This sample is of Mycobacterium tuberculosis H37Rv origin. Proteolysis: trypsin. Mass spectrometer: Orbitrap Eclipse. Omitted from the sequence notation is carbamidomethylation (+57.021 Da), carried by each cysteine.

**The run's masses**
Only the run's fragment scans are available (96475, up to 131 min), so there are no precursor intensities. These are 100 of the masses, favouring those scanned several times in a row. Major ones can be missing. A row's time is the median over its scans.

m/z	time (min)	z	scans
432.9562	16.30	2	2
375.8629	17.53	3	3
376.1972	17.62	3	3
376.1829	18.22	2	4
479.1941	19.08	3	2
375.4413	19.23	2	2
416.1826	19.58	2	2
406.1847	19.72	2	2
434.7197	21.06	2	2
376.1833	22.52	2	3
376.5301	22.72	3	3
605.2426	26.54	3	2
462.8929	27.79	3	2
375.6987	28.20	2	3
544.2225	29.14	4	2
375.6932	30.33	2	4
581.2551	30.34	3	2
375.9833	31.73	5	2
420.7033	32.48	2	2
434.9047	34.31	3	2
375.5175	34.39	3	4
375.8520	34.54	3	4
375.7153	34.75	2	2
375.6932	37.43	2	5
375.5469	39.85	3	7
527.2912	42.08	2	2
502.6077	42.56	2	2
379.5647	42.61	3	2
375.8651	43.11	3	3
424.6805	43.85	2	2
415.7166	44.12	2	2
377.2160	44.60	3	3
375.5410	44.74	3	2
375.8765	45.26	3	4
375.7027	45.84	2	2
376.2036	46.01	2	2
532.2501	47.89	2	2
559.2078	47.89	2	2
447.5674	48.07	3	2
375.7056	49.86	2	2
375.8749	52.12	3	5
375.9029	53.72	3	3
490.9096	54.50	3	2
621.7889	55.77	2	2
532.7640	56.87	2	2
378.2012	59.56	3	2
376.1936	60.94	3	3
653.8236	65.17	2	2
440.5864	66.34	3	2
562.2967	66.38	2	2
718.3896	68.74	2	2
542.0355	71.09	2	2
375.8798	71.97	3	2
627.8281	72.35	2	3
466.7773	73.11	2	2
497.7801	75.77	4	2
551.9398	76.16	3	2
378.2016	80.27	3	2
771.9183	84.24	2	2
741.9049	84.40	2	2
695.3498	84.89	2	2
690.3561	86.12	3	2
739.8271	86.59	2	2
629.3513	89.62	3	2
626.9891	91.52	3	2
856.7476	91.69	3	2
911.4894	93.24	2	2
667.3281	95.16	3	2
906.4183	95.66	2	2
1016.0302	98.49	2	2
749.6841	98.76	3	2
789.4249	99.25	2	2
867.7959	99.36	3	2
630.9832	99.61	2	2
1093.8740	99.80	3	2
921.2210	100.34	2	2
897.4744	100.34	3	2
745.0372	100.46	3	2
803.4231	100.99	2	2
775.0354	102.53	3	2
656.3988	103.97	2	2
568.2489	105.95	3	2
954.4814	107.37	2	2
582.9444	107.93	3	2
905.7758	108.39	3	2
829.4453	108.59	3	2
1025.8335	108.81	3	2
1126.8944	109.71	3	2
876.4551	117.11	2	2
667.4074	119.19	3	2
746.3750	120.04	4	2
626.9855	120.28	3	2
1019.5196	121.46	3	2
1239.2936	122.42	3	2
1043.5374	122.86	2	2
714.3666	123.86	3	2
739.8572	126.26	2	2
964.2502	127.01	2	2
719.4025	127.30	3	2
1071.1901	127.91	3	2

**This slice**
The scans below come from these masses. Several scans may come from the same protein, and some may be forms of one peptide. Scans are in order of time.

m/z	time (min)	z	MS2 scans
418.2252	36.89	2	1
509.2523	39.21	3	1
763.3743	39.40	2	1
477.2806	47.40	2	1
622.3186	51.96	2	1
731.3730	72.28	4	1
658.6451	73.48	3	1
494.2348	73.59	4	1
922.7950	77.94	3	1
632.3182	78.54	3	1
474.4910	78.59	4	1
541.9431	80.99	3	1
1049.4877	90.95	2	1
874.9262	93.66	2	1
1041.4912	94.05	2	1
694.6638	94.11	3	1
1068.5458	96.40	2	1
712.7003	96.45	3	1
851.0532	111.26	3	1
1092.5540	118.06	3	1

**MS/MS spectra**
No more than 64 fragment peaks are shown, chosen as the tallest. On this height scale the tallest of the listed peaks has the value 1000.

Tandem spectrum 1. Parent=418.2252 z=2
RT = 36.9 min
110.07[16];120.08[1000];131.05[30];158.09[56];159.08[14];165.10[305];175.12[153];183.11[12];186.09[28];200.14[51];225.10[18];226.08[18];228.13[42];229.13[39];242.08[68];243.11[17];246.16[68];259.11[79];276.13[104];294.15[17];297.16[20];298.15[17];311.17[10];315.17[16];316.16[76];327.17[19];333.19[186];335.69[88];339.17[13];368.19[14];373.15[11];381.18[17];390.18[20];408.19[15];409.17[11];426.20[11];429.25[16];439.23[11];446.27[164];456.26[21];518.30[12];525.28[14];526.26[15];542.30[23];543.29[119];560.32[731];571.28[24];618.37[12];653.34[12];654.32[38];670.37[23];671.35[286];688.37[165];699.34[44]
Labelled peaks: 120.08 Imm-F | 560.32 y5 | 671.35 y6-NH3 | 333.19 y3 | 688.37 y6 | 446.27 y4 | 175.12 y1 | 543.29 y5-NH3 | 276.13 b2 | 335.69 y6-H2O++ | 259.11 b2-NH3 | 316.16 y3-NH3 | 246.16 y2 | 158.09 y1-NH3 | 200.14 internal NL-CO | 228.13 internal NL | 229.13 y2-NH3 | 542.30 y5-H2O | 670.37 y6-H2O | 390.18 b3 | 243.11 internal QN | 429.25 y4-NH3 | 159.08 internal SA | 373.15 b3-NH3
Best hit: FQNLSAR
Estimated probability: 0.99

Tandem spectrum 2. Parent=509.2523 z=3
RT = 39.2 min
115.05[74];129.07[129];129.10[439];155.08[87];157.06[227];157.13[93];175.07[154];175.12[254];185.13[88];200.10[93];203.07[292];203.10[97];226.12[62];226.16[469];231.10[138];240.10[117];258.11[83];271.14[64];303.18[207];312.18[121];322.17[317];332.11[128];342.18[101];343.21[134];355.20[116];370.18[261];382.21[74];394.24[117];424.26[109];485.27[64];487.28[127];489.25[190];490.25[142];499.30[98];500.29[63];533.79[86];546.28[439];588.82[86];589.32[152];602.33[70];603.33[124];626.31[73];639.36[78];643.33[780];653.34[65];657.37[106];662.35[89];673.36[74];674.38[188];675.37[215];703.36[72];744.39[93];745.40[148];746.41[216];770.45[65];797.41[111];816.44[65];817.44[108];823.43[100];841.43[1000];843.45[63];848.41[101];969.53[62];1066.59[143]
Labelled peaks: 841.43 y7 | 643.33 y5 | 226.16 internal PK | 546.28 y4 | 322.17 y5++ | 203.07 b2 | 175.12 y1 | 303.18 y2 | 489.25 y3 | 175.07 a2 | 589.32 y10-NH3++ | 1066.59 y9 | 332.11 b3 | 240.10 internal EQ-H2O | 424.26 internal PKPT | 823.43 y7-H2O | 744.39 y6 | 662.35 y11++ | 155.08 internal PG | 588.82 y10-H2O++ | 533.79 y9++ | 258.11 internal EQ | 626.31 y5-NH3 | 653.34 y11-H2O++ | 485.27 y8++ | 969.53 y8 | 226.12 internal QP
Best hit: SDEQPKPTPGWQR
Estimated probability: 0.99
Likely also present: GAAAAAIADGAR (2+), giving 129.07 b2 | 200.10 b3 | 271.14 b4 | 342.18 b5 | 602.33 y6 | 673.36 y7

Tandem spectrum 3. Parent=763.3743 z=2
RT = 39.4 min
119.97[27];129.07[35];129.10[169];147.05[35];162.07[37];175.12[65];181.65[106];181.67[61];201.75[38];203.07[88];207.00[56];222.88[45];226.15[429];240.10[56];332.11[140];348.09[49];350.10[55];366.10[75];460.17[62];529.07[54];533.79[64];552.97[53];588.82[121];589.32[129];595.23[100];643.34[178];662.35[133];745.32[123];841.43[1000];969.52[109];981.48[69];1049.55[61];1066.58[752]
Same neutral mass as scan 2, at another charge and at about the same time. The peaks in common include scan 2's b3, y1, y5, y7, y8, y9, y9++ and y11++.
Labelled peaks: 841.43 y7 | 1066.58 y9 | 226.15 internal PK | 643.34 y5 | 332.11 b3 | 662.35 y11++ | 589.32 y10-NH3++ | 588.82 y10-H2O++ | 969.52 y8 | 203.07 b2 | 175.12 y1 | 533.79 y9++ | 460.17 b4 | 1049.55 y9-NH3
Best hit: SDEQPKPTPGWQR
Estimated probability: 0.99

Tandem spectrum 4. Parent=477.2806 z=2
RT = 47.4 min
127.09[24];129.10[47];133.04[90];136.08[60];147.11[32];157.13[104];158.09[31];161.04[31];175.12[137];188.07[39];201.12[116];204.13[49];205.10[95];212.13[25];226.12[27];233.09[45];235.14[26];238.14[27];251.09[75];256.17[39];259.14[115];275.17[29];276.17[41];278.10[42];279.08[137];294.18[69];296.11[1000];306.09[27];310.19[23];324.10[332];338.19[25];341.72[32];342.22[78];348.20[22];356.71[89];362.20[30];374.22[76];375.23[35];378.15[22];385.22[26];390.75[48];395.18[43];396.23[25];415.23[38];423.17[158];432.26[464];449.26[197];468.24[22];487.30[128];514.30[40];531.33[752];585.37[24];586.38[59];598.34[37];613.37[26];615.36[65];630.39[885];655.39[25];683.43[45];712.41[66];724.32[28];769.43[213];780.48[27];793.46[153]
Labelled peaks: 769.43 y7 | 175.12 y1 | 487.30 y4 | 157.13 a2 | 356.71 y6++ | 374.22 y3 | 712.41 y6 | 615.36 y5 | 598.34 y5-NH3 | 158.09 y1-NH3 | 385.22 y7++ | 348.20 y6-NH3++
Best hit: ALGPQLAQR
Estimated probability: 0.90
Likely also present: CYVVGVTR (2+), giving 276.17 y2 | 324.10 b2 | 423.17 b3 | 432.26 y4 | 531.33 y5 | 630.39 y6 | 793.46 y7

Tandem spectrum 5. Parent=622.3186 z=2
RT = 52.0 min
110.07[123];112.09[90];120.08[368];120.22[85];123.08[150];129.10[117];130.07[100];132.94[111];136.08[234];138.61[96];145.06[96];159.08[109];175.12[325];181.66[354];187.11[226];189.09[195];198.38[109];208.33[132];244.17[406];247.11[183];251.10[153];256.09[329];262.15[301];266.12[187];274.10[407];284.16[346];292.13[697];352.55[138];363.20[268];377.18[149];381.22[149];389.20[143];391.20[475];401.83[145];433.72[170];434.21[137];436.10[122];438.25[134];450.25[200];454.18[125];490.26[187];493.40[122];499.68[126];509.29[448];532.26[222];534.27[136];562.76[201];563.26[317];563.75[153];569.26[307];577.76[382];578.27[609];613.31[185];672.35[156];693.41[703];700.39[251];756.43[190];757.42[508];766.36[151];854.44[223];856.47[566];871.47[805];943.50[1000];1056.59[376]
Labelled peaks: 274.10 b3 | 256.09 b3-H2O | 175.12 y1 | 363.20 y7-H2O++ | 450.25 y9++ | 613.31 parent-H2O++ | 159.08 b2 | 112.09 Imm-R-NH3
Best hit: ASDAVGAVPVSDR
Estimated probability: 0.75
Likely also present: STLSYAIAGHPK (2+), giving 189.09 b2 | 244.17 y2 | 381.22 y3 | 389.20 b4 | 693.41 y7 | 856.47 y8 | 943.50 y9

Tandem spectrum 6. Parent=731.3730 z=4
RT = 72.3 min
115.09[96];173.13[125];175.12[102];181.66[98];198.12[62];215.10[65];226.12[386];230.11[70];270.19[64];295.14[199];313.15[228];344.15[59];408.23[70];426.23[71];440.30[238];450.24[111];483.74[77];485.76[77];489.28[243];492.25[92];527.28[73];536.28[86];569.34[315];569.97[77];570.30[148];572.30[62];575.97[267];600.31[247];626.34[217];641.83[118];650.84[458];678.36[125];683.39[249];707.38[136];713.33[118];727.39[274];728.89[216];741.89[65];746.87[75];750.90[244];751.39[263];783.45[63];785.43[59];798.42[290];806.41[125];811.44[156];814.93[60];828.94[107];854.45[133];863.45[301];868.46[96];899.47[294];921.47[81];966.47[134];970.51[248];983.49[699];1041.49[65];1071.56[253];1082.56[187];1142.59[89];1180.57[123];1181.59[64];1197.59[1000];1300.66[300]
Labelled peaks: 1197.59 b11 | 983.49 b9 | 650.84 y14++ | 226.12 internal PQ | 569.34 b5 | 863.45 y18++ | 1300.66 y14 | 899.47 y9 | 798.42 y8 | 727.39 y7 | 575.97 y18+++ | 751.39 y16++ isotope | 1071.56 y11 | 683.39 b6 | 970.51 y10 | 600.31 y13++ | 750.90 y16++ | 489.28 y5 | 440.30 b4 | 313.15 internal PQS | 626.34 y6 | 295.14 internal PQS-H2O | 1082.56 b10 | 811.44 b7 | 707.38 y15++ | 966.47 b9-NH3 | 854.45 y18-H2O++ | 806.41 y17-NH3++ | 1180.57 b11-NH3 | 641.83 y14-H2O++ | 450.24 y9++ | 175.12 y1 | 868.46 b8 | 492.25 b9++ | 1142.59 y12 | 536.28 y11++ | 485.76 y10++ | 483.74 b9-NH3++ | 527.28 internal PQSIT | 426.23 internal PQSI | 230.11 internal TGA | 741.89 y16-H2O++ | 215.10 internal DV | 270.19 b2 | 783.45 a7 | 198.12 internal PQ-CO | 814.93 y17++
Best hit: RLGLENQGDVDPQSITGATATATHGTGVR
Estimated probability: 0.99

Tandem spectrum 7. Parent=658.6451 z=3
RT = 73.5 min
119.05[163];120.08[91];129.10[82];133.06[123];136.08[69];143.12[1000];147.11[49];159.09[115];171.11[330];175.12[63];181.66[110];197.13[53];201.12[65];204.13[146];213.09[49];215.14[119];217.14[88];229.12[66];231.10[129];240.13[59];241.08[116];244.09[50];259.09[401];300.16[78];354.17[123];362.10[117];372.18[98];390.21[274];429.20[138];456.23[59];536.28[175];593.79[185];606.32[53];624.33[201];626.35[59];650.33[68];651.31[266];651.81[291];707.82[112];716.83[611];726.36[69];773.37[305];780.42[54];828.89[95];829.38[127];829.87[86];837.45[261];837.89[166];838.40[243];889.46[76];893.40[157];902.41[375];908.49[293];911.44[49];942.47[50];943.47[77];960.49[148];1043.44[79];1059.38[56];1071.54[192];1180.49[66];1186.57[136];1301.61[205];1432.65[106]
Labelled peaks: 143.12 a2 | 716.83 y12++ | 259.09 internal EE | 902.41 y15++ | 171.11 b2 | 773.37 y13++ | 908.49 y8 | 651.81 y11++ isotope | 390.21 y3 | 651.31 y11++ | 837.45 y7 | 1301.61 y11 | 624.33 y5 | 1071.54 y9 | 593.79 y10++ | 536.28 y9++ | 837.89 y14++ | 893.40 y15-H2O++ | 204.13 y2 | 429.20 b4 | 1186.57 y10 | 231.10 internal EE-CO | 829.38 y14-NH3++ | 354.17 internal EEI-H2O | 362.10 internal MDD | 241.08 internal EE-H2O | 159.09 Imm-W | 707.82 y12-H2O++ | 1432.65 y12 | 372.18 internal EEI | 828.89 y14-H2O++ | 129.10 y1-H2O | 300.16 b3 | 136.08 Imm-Y | 229.12 internal VE | 201.12 internal VE-CO | 147.11 y1
Best hit: AVEEIMDDYAGRPHWGK
Estimated probability: 0.99

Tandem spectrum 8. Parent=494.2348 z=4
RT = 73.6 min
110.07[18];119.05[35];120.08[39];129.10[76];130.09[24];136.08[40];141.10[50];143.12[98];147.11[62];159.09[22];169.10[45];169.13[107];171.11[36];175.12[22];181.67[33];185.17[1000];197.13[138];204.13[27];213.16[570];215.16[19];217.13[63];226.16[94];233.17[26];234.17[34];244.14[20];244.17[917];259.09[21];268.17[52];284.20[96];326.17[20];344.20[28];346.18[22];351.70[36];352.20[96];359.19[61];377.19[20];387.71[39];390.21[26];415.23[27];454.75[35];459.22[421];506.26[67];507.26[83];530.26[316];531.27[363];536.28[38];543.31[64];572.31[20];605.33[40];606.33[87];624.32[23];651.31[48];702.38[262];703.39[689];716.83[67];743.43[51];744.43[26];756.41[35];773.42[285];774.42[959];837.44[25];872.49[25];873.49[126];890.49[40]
Same neutral mass as scan 7, at another charge and at about the same time. Shared peaks include scan 7's y1, y2, y3, y5, y7, y9++, y11++ and y12++.
Labelled peaks: 143.12 a2 | 129.10 y1-H2O | 716.83 y12++ | 147.11 y1 | 651.31 y11++ | 136.08 Imm-Y | 536.28 y9++ | 171.11 b2 | 454.75 y8++ | 204.13 y2 | 390.21 y3 | 837.44 y7 | 130.09 y1-NH3 | 624.32 y5 | 159.09 Imm-W | 110.07 Imm-H
Best hit: AVEEIMDDYAGRPHWGK
Estimated probability: 0.90
Likely also present: LVAPVFDPK (2+), giving 213.16 b2 | 244.17 y2 | 284.20 b3 | 359.19 y3 | 506.26 y4 | 605.33 y5 | 702.38 y6 | 773.42 y7 | 872.49 y8

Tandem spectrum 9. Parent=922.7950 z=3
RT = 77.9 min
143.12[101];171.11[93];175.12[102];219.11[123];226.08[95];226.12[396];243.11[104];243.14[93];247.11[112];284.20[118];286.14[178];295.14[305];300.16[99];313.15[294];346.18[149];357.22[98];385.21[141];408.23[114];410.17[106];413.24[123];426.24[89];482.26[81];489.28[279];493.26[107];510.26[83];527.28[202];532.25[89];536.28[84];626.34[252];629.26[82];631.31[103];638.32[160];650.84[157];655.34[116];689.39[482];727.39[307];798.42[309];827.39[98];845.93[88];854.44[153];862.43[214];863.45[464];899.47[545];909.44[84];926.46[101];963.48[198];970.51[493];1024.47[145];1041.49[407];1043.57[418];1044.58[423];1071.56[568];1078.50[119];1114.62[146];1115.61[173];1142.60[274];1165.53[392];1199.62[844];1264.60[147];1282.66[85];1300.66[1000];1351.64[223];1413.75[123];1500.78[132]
Compared with scan 6, the neutral mass is about 156.10 Da lighter. The peaks in common include scan 6's y9, y10, y11, y11++, y12, y14, y14++ and y18++. Shifted by that mass: scan 6's b4 to 284.20 (b3 here), b5 to 413.24 (b4 here), b6 to 527.28 (b5 here), b7 to 655.34 (b6 here), b9 to 827.39 (b8 here).
Labelled peaks: 1300.66 y14 | 1199.62 y13 | 1071.56 y11 | 899.47 y9 | 970.51 y10 | 863.45 y18++ | 1041.49 b10 | 226.12 internal PQ | 798.42 y8 | 727.39 y7 | 295.14 internal PQS-H2O | 313.15 internal PQS | 489.28 y5 | 1142.60 y12 | 626.34 y6 | 527.28 b5 | 638.32 b6-NH3 | 650.84 y14++ | 854.44 y18-H2O++ | 1024.47 b10-NH3 | 1500.78 y16 | 413.24 b4 | 1413.75 y15 | 284.20 b3 | 655.34 b6 | 243.11 internal NQ | 175.12 y1 | 143.12 a2 | 926.46 b9 | 300.16 internal GLE | 827.39 b8 | 243.14 internal LE | 171.11 b2 | 426.24 internal PQSI | 1282.66 y14-H2O | 909.44 b9-NH3 | 536.28 y11++
Best hit: LGLENQGDVDPQSITGATATATHGTGVR
Estimated probability: 0.99
Likely also present: FALYSVSDTPETTTASR (2+), giving 219.11 b2 | 862.43 y8 | 963.48 y9 | 1078.50 y10 | 1165.53 y11 | 1264.60 y12 | 1351.64 y13

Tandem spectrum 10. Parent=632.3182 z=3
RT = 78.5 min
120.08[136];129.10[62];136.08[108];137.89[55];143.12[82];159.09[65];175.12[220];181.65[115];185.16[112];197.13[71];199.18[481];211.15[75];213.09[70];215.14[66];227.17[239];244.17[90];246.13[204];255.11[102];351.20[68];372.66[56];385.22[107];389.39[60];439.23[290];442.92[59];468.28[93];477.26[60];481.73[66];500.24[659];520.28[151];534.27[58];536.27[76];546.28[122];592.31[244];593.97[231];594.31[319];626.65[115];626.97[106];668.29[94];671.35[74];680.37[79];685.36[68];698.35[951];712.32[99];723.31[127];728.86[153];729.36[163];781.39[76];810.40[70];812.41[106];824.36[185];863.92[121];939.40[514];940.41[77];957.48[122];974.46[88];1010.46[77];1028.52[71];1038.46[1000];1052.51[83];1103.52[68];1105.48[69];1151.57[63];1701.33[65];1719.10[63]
Labelled peaks: 698.35 y11++ | 500.24 b4 | 594.31 y14+++ isotope | 439.23 y3 | 592.31 y9++ | 593.97 y14+++ | 175.12 y1 | 729.36 b12++ isotope | 728.86 b12++ | 120.08 Imm-F | 626.65 parent-NH3+++ | 136.08 Imm-Y | 385.22 b3 | 812.41 y13++ | 255.11 b2-NH3 | 712.32 b6 | 668.29 y5 | 781.39 y6 | 671.35 b11++ | 810.40 b13++
Best hit: DRLDPDRVFLNDYTR
Estimated probability: 0.99

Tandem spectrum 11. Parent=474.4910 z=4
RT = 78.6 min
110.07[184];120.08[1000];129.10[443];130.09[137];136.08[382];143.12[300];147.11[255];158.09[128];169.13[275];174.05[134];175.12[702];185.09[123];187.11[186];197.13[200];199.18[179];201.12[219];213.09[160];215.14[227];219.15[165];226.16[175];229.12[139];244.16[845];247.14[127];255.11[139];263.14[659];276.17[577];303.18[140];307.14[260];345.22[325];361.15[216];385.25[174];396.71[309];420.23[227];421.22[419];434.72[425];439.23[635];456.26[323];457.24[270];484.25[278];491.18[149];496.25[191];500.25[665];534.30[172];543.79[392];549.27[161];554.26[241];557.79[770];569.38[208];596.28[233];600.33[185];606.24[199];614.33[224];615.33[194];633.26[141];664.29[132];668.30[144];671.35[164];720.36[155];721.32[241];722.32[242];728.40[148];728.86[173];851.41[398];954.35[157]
The same neutral mass as scan 10, in a different charge state and at about the same time. Shared peaks include that scan's b4, b11++, b12++, y1, y3 and y5.
Labelled peaks: 120.08 Imm-F | 557.79 b9++ | 175.12 y1 | 500.25 b4 | 439.23 y3 | 276.17 y2 | 434.72 b7++ | 421.22 y3-H2O | 136.08 Imm-Y | 484.25 b8++ | 554.26 y4 | 614.33 b10++ | 201.12 internal LD-CO | 615.33 internal PDRVF | 728.86 b12++ | 219.15 internal VF-CO | 671.35 b11++ | 549.27 b9-NH3++ | 213.09 internal DP | 720.36 b12-NH3++ | 668.30 y5 | 229.12 internal LD | 255.11 b2-NH3 | 158.09 y1-NH3 | 247.14 internal VF | 185.09 internal DP-CO
Best hit: DRLDPDRVFLNDYTR
Estimated probability: 0.99

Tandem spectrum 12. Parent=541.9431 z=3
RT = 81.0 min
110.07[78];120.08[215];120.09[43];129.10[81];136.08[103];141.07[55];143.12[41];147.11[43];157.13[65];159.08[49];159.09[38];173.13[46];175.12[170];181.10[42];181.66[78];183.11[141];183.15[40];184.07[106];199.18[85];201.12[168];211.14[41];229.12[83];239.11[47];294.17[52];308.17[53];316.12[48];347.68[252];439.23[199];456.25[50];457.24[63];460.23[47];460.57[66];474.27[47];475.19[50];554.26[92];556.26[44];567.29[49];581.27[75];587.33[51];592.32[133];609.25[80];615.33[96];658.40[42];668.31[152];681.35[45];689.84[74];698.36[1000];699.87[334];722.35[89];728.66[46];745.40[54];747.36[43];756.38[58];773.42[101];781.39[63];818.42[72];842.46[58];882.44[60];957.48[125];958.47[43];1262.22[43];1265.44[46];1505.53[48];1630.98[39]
Against scan 10, the neutral mass is about 271.13 Da lighter. The peaks in common include scan 10's y1, y3, y5, y6, y9++ and y11++. Shifted by that mass: that scan's b4 to 229.12 (b2 here).
Labelled peaks: 698.36 y11++ | 120.08 Imm-F | 439.23 y3 | 175.12 y1 | 201.12 a2 | 668.31 y5 | 592.32 y9++ | 136.08 Imm-Y | 615.33 internal PDRVF | 554.26 y4 | 229.12 b2 | 689.84 y11-NH3++ | 781.39 y6 | 308.17 b3-H2O | 474.27 internal VFLN | 747.36 y12-NH3++
Best hit: LDPDRVFLNDYTR
Estimated probability: 0.99

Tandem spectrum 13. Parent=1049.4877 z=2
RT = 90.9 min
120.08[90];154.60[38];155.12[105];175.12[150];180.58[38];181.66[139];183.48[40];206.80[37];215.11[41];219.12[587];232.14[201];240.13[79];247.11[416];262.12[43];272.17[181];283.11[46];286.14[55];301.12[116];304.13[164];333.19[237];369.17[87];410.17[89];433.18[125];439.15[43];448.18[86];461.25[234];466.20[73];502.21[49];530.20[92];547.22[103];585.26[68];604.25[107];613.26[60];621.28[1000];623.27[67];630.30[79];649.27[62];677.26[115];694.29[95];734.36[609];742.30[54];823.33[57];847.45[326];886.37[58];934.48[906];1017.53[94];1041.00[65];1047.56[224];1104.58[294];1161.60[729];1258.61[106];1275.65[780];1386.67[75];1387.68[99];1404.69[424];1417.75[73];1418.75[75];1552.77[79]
Labelled peaks: 621.28 y5 | 934.48 y8 | 1275.65 y12 | 1161.60 y11 | 734.36 y6 | 219.12 a2 | 1404.69 y13 | 247.11 b2 | 847.45 y7 | 1104.58 y10 | 333.19 y3 | 461.25 y4 | 1047.56 y9 | 232.14 y2 | 304.13 b3 | 175.12 y1 | 433.18 b4 | 301.12 internal GEN | 677.26 b6-NH3 | 604.25 y5-NH3 | 1258.61 y12-NH3 | 547.22 b5 | 1387.68 y13-NH3 | 694.29 b6 | 530.20 b5-NH3 | 120.08 Imm-F | 448.18 internal GENF | 240.13 b3-CH4SO | 823.33 b7 | 286.14 internal VGE | 283.11 internal GEN-H2O | 262.12 internal NF
Best hit: M[Oxidation]VGENFENGGLSLICQTGR
Estimated probability: 0.99

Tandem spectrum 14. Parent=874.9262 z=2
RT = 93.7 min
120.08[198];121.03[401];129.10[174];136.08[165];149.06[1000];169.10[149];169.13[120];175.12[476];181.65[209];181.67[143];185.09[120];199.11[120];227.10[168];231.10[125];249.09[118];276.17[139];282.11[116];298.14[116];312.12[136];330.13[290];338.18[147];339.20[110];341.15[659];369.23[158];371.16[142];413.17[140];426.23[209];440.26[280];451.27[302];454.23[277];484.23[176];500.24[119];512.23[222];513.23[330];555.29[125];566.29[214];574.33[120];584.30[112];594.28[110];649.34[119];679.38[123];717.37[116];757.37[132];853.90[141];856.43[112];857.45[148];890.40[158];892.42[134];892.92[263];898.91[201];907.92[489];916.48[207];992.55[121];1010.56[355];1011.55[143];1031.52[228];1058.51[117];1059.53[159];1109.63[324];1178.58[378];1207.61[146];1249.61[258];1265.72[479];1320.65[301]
Labelled peaks: 175.12 y1 | 1178.58 y10 | 1320.65 y12 | 330.13 b3 | 1249.61 y11 | 1031.52 y9 | 916.48 y8 | 120.08 Imm-F | 312.12 b3-H2O | 231.10 a2 | 574.33 y5 | 500.24 b5
Best hit: EEAVAAFDNLDTALNR
Estimated probability: 0.99

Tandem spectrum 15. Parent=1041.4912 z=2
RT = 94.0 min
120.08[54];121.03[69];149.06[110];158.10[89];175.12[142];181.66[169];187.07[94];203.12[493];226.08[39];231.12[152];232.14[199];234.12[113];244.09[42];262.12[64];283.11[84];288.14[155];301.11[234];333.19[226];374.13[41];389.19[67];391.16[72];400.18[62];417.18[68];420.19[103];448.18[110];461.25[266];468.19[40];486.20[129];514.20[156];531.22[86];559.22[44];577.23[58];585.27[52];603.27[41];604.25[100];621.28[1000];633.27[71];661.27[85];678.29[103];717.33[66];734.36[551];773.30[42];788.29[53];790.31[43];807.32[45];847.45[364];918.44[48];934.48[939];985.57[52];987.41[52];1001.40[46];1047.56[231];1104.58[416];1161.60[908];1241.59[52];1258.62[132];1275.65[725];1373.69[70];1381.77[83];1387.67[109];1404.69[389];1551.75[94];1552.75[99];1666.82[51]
Relative to scan 13, this peptide measures about 15.99 Da lighter. Recurring here: that scan's y6, y7, y8, y9, y10, y11, y12 and y13. Moved by the same mass: that scan's b2 to 231.12, b3 to 288.14, b4 to 417.18, b5 to 531.22, b6 to 678.29.
Labelled peaks: 621.28 y5 | 934.48 y8 | 1161.60 y11 | 1275.65 y12 | 734.36 y6 | 203.12 a2 | 1104.58 y10 | 1404.69 y13 | 847.45 y7 | 461.25 y4 | 301.11 internal GEN | 1047.56 y9 | 333.19 y3 | 232.14 y2 | 514.20 b5-NH3 | 288.14 b3 | 231.12 b2 | 175.12 y1 | 1258.62 y12-NH3 | 234.12 internal NF-CO | 448.18 internal GENF | 1387.67 y13-NH3 | 678.29 b6 | 604.25 y5-NH3 | 1552.75 y14 isotope | 1551.75 y14 | 187.07 internal GE | 531.22 b5 | 661.27 b6-NH3 | 391.16 internal ENF | 417.18 b4 | 389.19 a4 | 717.33 y6-NH3 | 262.12 internal NF | 400.18 internal VGEN | 120.08 Imm-F | 790.31 b7-NH3 | 244.09 internal EN | 603.27 y5-H2O | 226.08 internal EN-H2O
Best hit: MVGENFENGGLSLICQTGR
Estimated probability: 0.99

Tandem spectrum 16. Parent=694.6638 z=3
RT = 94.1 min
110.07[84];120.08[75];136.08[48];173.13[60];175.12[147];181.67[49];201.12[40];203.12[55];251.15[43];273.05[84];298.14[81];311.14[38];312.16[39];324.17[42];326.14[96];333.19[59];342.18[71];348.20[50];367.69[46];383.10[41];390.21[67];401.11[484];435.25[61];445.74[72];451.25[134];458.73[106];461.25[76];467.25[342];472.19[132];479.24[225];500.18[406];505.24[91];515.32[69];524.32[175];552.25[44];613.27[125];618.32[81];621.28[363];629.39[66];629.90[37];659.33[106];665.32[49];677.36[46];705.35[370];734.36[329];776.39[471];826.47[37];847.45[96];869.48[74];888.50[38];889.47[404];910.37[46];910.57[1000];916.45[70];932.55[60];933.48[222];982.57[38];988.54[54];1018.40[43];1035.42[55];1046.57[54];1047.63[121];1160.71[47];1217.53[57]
Same neutral mass as scan 15, at another charge and at about the same time. Recurring here: that scan's y1, y3, y4, y5, y6 and y7.
Labelled peaks: 776.39 y14++ | 621.28 y5 | 734.36 y6 | 175.12 y1 | 847.45 y7 | 461.25 y4 | 120.08 Imm-F | 333.19 y3 | 1217.53 b12-H2O | 1035.42 b10 | 203.12 a2 | 367.69 y6++ | 1018.40 b10-NH3 | 311.14 y5++
Best hit: MVGENFENGGLSLICQTGR
Estimated probability: 0.90

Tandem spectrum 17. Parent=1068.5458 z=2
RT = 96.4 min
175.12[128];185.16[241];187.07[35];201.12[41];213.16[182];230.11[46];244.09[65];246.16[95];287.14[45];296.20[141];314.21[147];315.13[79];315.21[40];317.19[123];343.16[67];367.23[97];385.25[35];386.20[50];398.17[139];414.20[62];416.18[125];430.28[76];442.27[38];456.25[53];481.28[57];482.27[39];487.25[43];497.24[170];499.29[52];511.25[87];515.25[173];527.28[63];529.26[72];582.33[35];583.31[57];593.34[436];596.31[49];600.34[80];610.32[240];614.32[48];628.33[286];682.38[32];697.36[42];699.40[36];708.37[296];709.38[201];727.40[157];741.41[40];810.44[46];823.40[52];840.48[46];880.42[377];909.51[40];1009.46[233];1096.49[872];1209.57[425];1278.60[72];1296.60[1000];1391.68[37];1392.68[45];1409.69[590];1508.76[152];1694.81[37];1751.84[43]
Labelled peaks: 1296.60 y12 | 1096.49 y10 | 1409.69 y13 | 593.34 y5 | 1209.57 y11 | 880.42 y8 | 708.37 y6 | 628.33 b7 | 185.16 a2 | 610.32 b7-H2O | 1009.46 y9 | 709.38 b8-H2O | 213.16 b2 | 727.40 b8 | 1508.76 y14 | 314.21 b3 | 296.20 b3-H2O | 175.12 y1 | 317.19 y3 | 367.23 b4-H2O | 246.16 y2 | 600.34 a7 | 315.13 internal AGGE | 430.28 y4 | 1278.60 y12-H2O | 343.16 internal GGEV | 244.09 internal GGE | 481.28 b6-H2O | 823.40 y7 | 499.29 b6 | 230.11 internal TAG | 840.48 b9 | 1392.68 y13-NH3 | 287.14 internal TAGG | 1751.84 y17 | 201.12 internal VT | 909.51 b10-H2O | 442.27 b5 | 1391.68 y13-H2O | 699.40 a8 | 385.25 b4 | 187.07 internal GE
Best hit: LVTAGGEVLSLSEGDDYLAAR
Estimated probability: 0.99

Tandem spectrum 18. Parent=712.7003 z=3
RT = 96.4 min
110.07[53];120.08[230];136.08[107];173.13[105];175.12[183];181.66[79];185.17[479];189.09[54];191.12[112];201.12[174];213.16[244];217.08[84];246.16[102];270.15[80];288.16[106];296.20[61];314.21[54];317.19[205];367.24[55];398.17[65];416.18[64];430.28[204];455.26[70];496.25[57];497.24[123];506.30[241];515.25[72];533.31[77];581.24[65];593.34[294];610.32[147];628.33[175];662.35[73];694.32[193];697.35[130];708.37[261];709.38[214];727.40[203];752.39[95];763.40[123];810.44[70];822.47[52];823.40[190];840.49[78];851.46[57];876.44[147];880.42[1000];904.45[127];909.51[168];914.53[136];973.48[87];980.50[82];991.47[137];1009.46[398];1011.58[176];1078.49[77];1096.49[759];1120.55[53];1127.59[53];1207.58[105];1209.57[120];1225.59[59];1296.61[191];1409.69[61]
The same neutral mass as scan 17, in a different charge state and at about the same time. Shared peaks include that scan's y6, y7, y8, y9, y10, y11, y12 and y13.
Labelled peaks: 880.42 y8 | 1096.49 y10 | 185.17 a2 | 1009.46 y9 | 593.34 y5 | 708.37 y6 | 213.16 b2 | 709.38 b8-H2O | 317.19 y3 | 430.28 y4 | 727.40 b8 | 1296.61 y12 | 823.40 y7 | 175.12 y1 | 628.33 b7 | 201.12 internal VT | 909.51 b10-H2O | 876.44 y17++ | 610.32 b7-H2O | 1209.57 y11 | 136.08 Imm-Y | 288.16 internal SLS | 173.13 internal VT-CO | 246.16 y2 | 217.08 internal SE | 270.15 internal SLS-H2O | 840.49 b9 | 1078.49 y10-H2O | 1409.69 y13 | 296.20 b3-H2O | 367.24 b4-H2O | 189.09 internal SE-CO | 314.21 b3 | 822.47 b9-H2O
Best hit: LVTAGGEVLSLSEGDDYLAAR
Estimated probability: 0.99
Likely also present: EHTVTAIVEFPPAGTLSGIAK (3+), giving 752.39 b7 | 851.46 b8 | 914.53 y10 | 1011.58 y11

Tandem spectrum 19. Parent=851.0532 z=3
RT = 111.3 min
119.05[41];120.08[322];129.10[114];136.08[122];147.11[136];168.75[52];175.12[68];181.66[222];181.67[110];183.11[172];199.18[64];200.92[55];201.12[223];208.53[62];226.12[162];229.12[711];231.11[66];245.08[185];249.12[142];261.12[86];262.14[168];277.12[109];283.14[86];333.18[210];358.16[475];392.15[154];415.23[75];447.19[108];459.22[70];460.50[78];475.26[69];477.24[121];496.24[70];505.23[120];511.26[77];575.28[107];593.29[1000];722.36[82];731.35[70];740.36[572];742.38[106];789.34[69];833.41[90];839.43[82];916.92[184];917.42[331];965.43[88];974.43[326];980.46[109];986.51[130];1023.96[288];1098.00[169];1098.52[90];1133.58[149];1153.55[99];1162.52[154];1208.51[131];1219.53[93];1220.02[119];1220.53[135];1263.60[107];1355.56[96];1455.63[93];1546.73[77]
Labelled peaks: 593.29 y5 | 229.12 b2 | 740.36 y6 | 358.16 b3 | 917.42 y15++ isotope | 974.43 y16++ | 120.08 Imm-F | 1023.96 y17++ | 201.12 a2 | 333.18 y3 | 245.08 internal DE | 916.92 y15++ | 262.14 y2 | 392.15 internal DEF | 1133.58 y9 | 249.12 internal EF-CO | 147.11 y1 | 986.51 y8 | 136.08 Imm-Y | 477.24 a4 | 505.23 b4 | 129.10 y1-H2O | 277.12 internal EF | 447.19 internal PYAD | 575.28 y5-H2O | 1219.53 y20++ | 965.43 y16-H2O++ | 261.12 internal PY | 722.36 y6-H2O | 839.43 y7 | 1546.73 y12 | 496.24 y4
Best hit: LDEFVDGNDHFEFFVFPYADK
Estimated probability: 0.99

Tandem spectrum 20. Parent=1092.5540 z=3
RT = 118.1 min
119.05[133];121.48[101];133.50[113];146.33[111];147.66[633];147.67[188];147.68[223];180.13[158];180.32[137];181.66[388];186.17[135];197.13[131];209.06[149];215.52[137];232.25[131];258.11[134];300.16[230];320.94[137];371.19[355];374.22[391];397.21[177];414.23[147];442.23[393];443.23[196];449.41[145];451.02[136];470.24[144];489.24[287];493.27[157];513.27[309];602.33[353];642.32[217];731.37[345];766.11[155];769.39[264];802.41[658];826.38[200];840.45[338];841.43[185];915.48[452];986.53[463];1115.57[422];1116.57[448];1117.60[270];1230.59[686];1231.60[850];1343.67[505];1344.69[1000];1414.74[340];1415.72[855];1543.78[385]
Labelled peaks: nothing assigned
Best hit: unidentified
Several fragments fit a peptide of similar m/z: ADLAAAQQALDEALAEIDQAR (2+), giving 300.16 b3 | 371.19 b4 | 374.22 y3 | 442.23 b5 | 489.24 y4 | 513.27 b6 | 602.33 y5 | 731.37 y6 | 769.39 b8 | 802.41 y7 | 915.48 y8 | 986.53 y9 | 1115.57 y10 | 1230.59 y11

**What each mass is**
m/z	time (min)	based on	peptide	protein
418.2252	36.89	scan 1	FQNLSAR	Rv1771
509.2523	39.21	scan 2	SDEQPKPTPGWQR	Rv1771
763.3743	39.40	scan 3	SDEQPKPTPGWQR	Rv1771
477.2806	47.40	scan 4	ALGPQLAQR	Rv1771
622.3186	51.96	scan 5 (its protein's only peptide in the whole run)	ASDAVGAVPVSDR (uncertain)	Uncharacterized protein (A0A0U0QYY0), if the peptide is right (rests on one peptide)
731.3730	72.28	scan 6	RLGLENQGDVDPQSITGATATATHGTGVR	Rv1771
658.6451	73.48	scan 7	AVEEIMDDYAGRPHWGK	Rv1771
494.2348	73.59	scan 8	AVEEIMDDYAGRPHWGK	Rv1771
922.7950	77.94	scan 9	LGLENQGDVDPQSITGATATATHGTGVR	Rv1771
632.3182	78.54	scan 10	DRLDPDRVFLNDYTR	Rv1771
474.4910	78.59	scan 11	DRLDPDRVFLNDYTR	Rv1771
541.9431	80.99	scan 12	LDPDRVFLNDYTR	Rv1771
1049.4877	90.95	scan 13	M[Oxidation]VGENFENGGLSLICQTGR	Rv1771
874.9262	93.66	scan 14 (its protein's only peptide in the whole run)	EEAVAAFDNLDTALNR	Rv1702c (rests on one peptide)
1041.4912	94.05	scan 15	MVGENFENGGLSLICQTGR	Rv1771
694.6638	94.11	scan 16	MVGENFENGGLSLICQTGR	Rv1771
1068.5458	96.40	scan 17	LVTAGGEVLSLSEGDDYLAAR	Rv1771
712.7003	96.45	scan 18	LVTAGGEVLSLSEGDDYLAAR	Rv1771
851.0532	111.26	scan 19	LDEFVDGNDHFEFFVFPYADK	Rv1771
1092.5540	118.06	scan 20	no label	-

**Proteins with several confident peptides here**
- Scans 1, 2, 3, 4, 6, 7, 8, 9, 10, 11, 12, 13, 15, 16, 17, 18 and 19: 11 peptides of L-gulono-1,4-lactone dehydrogenase (Rv1771, P9WIT3). These scans cover residues 90-134, 140-160, 198-218, 227-258, 369-385 and 409-423 of its 428 residues.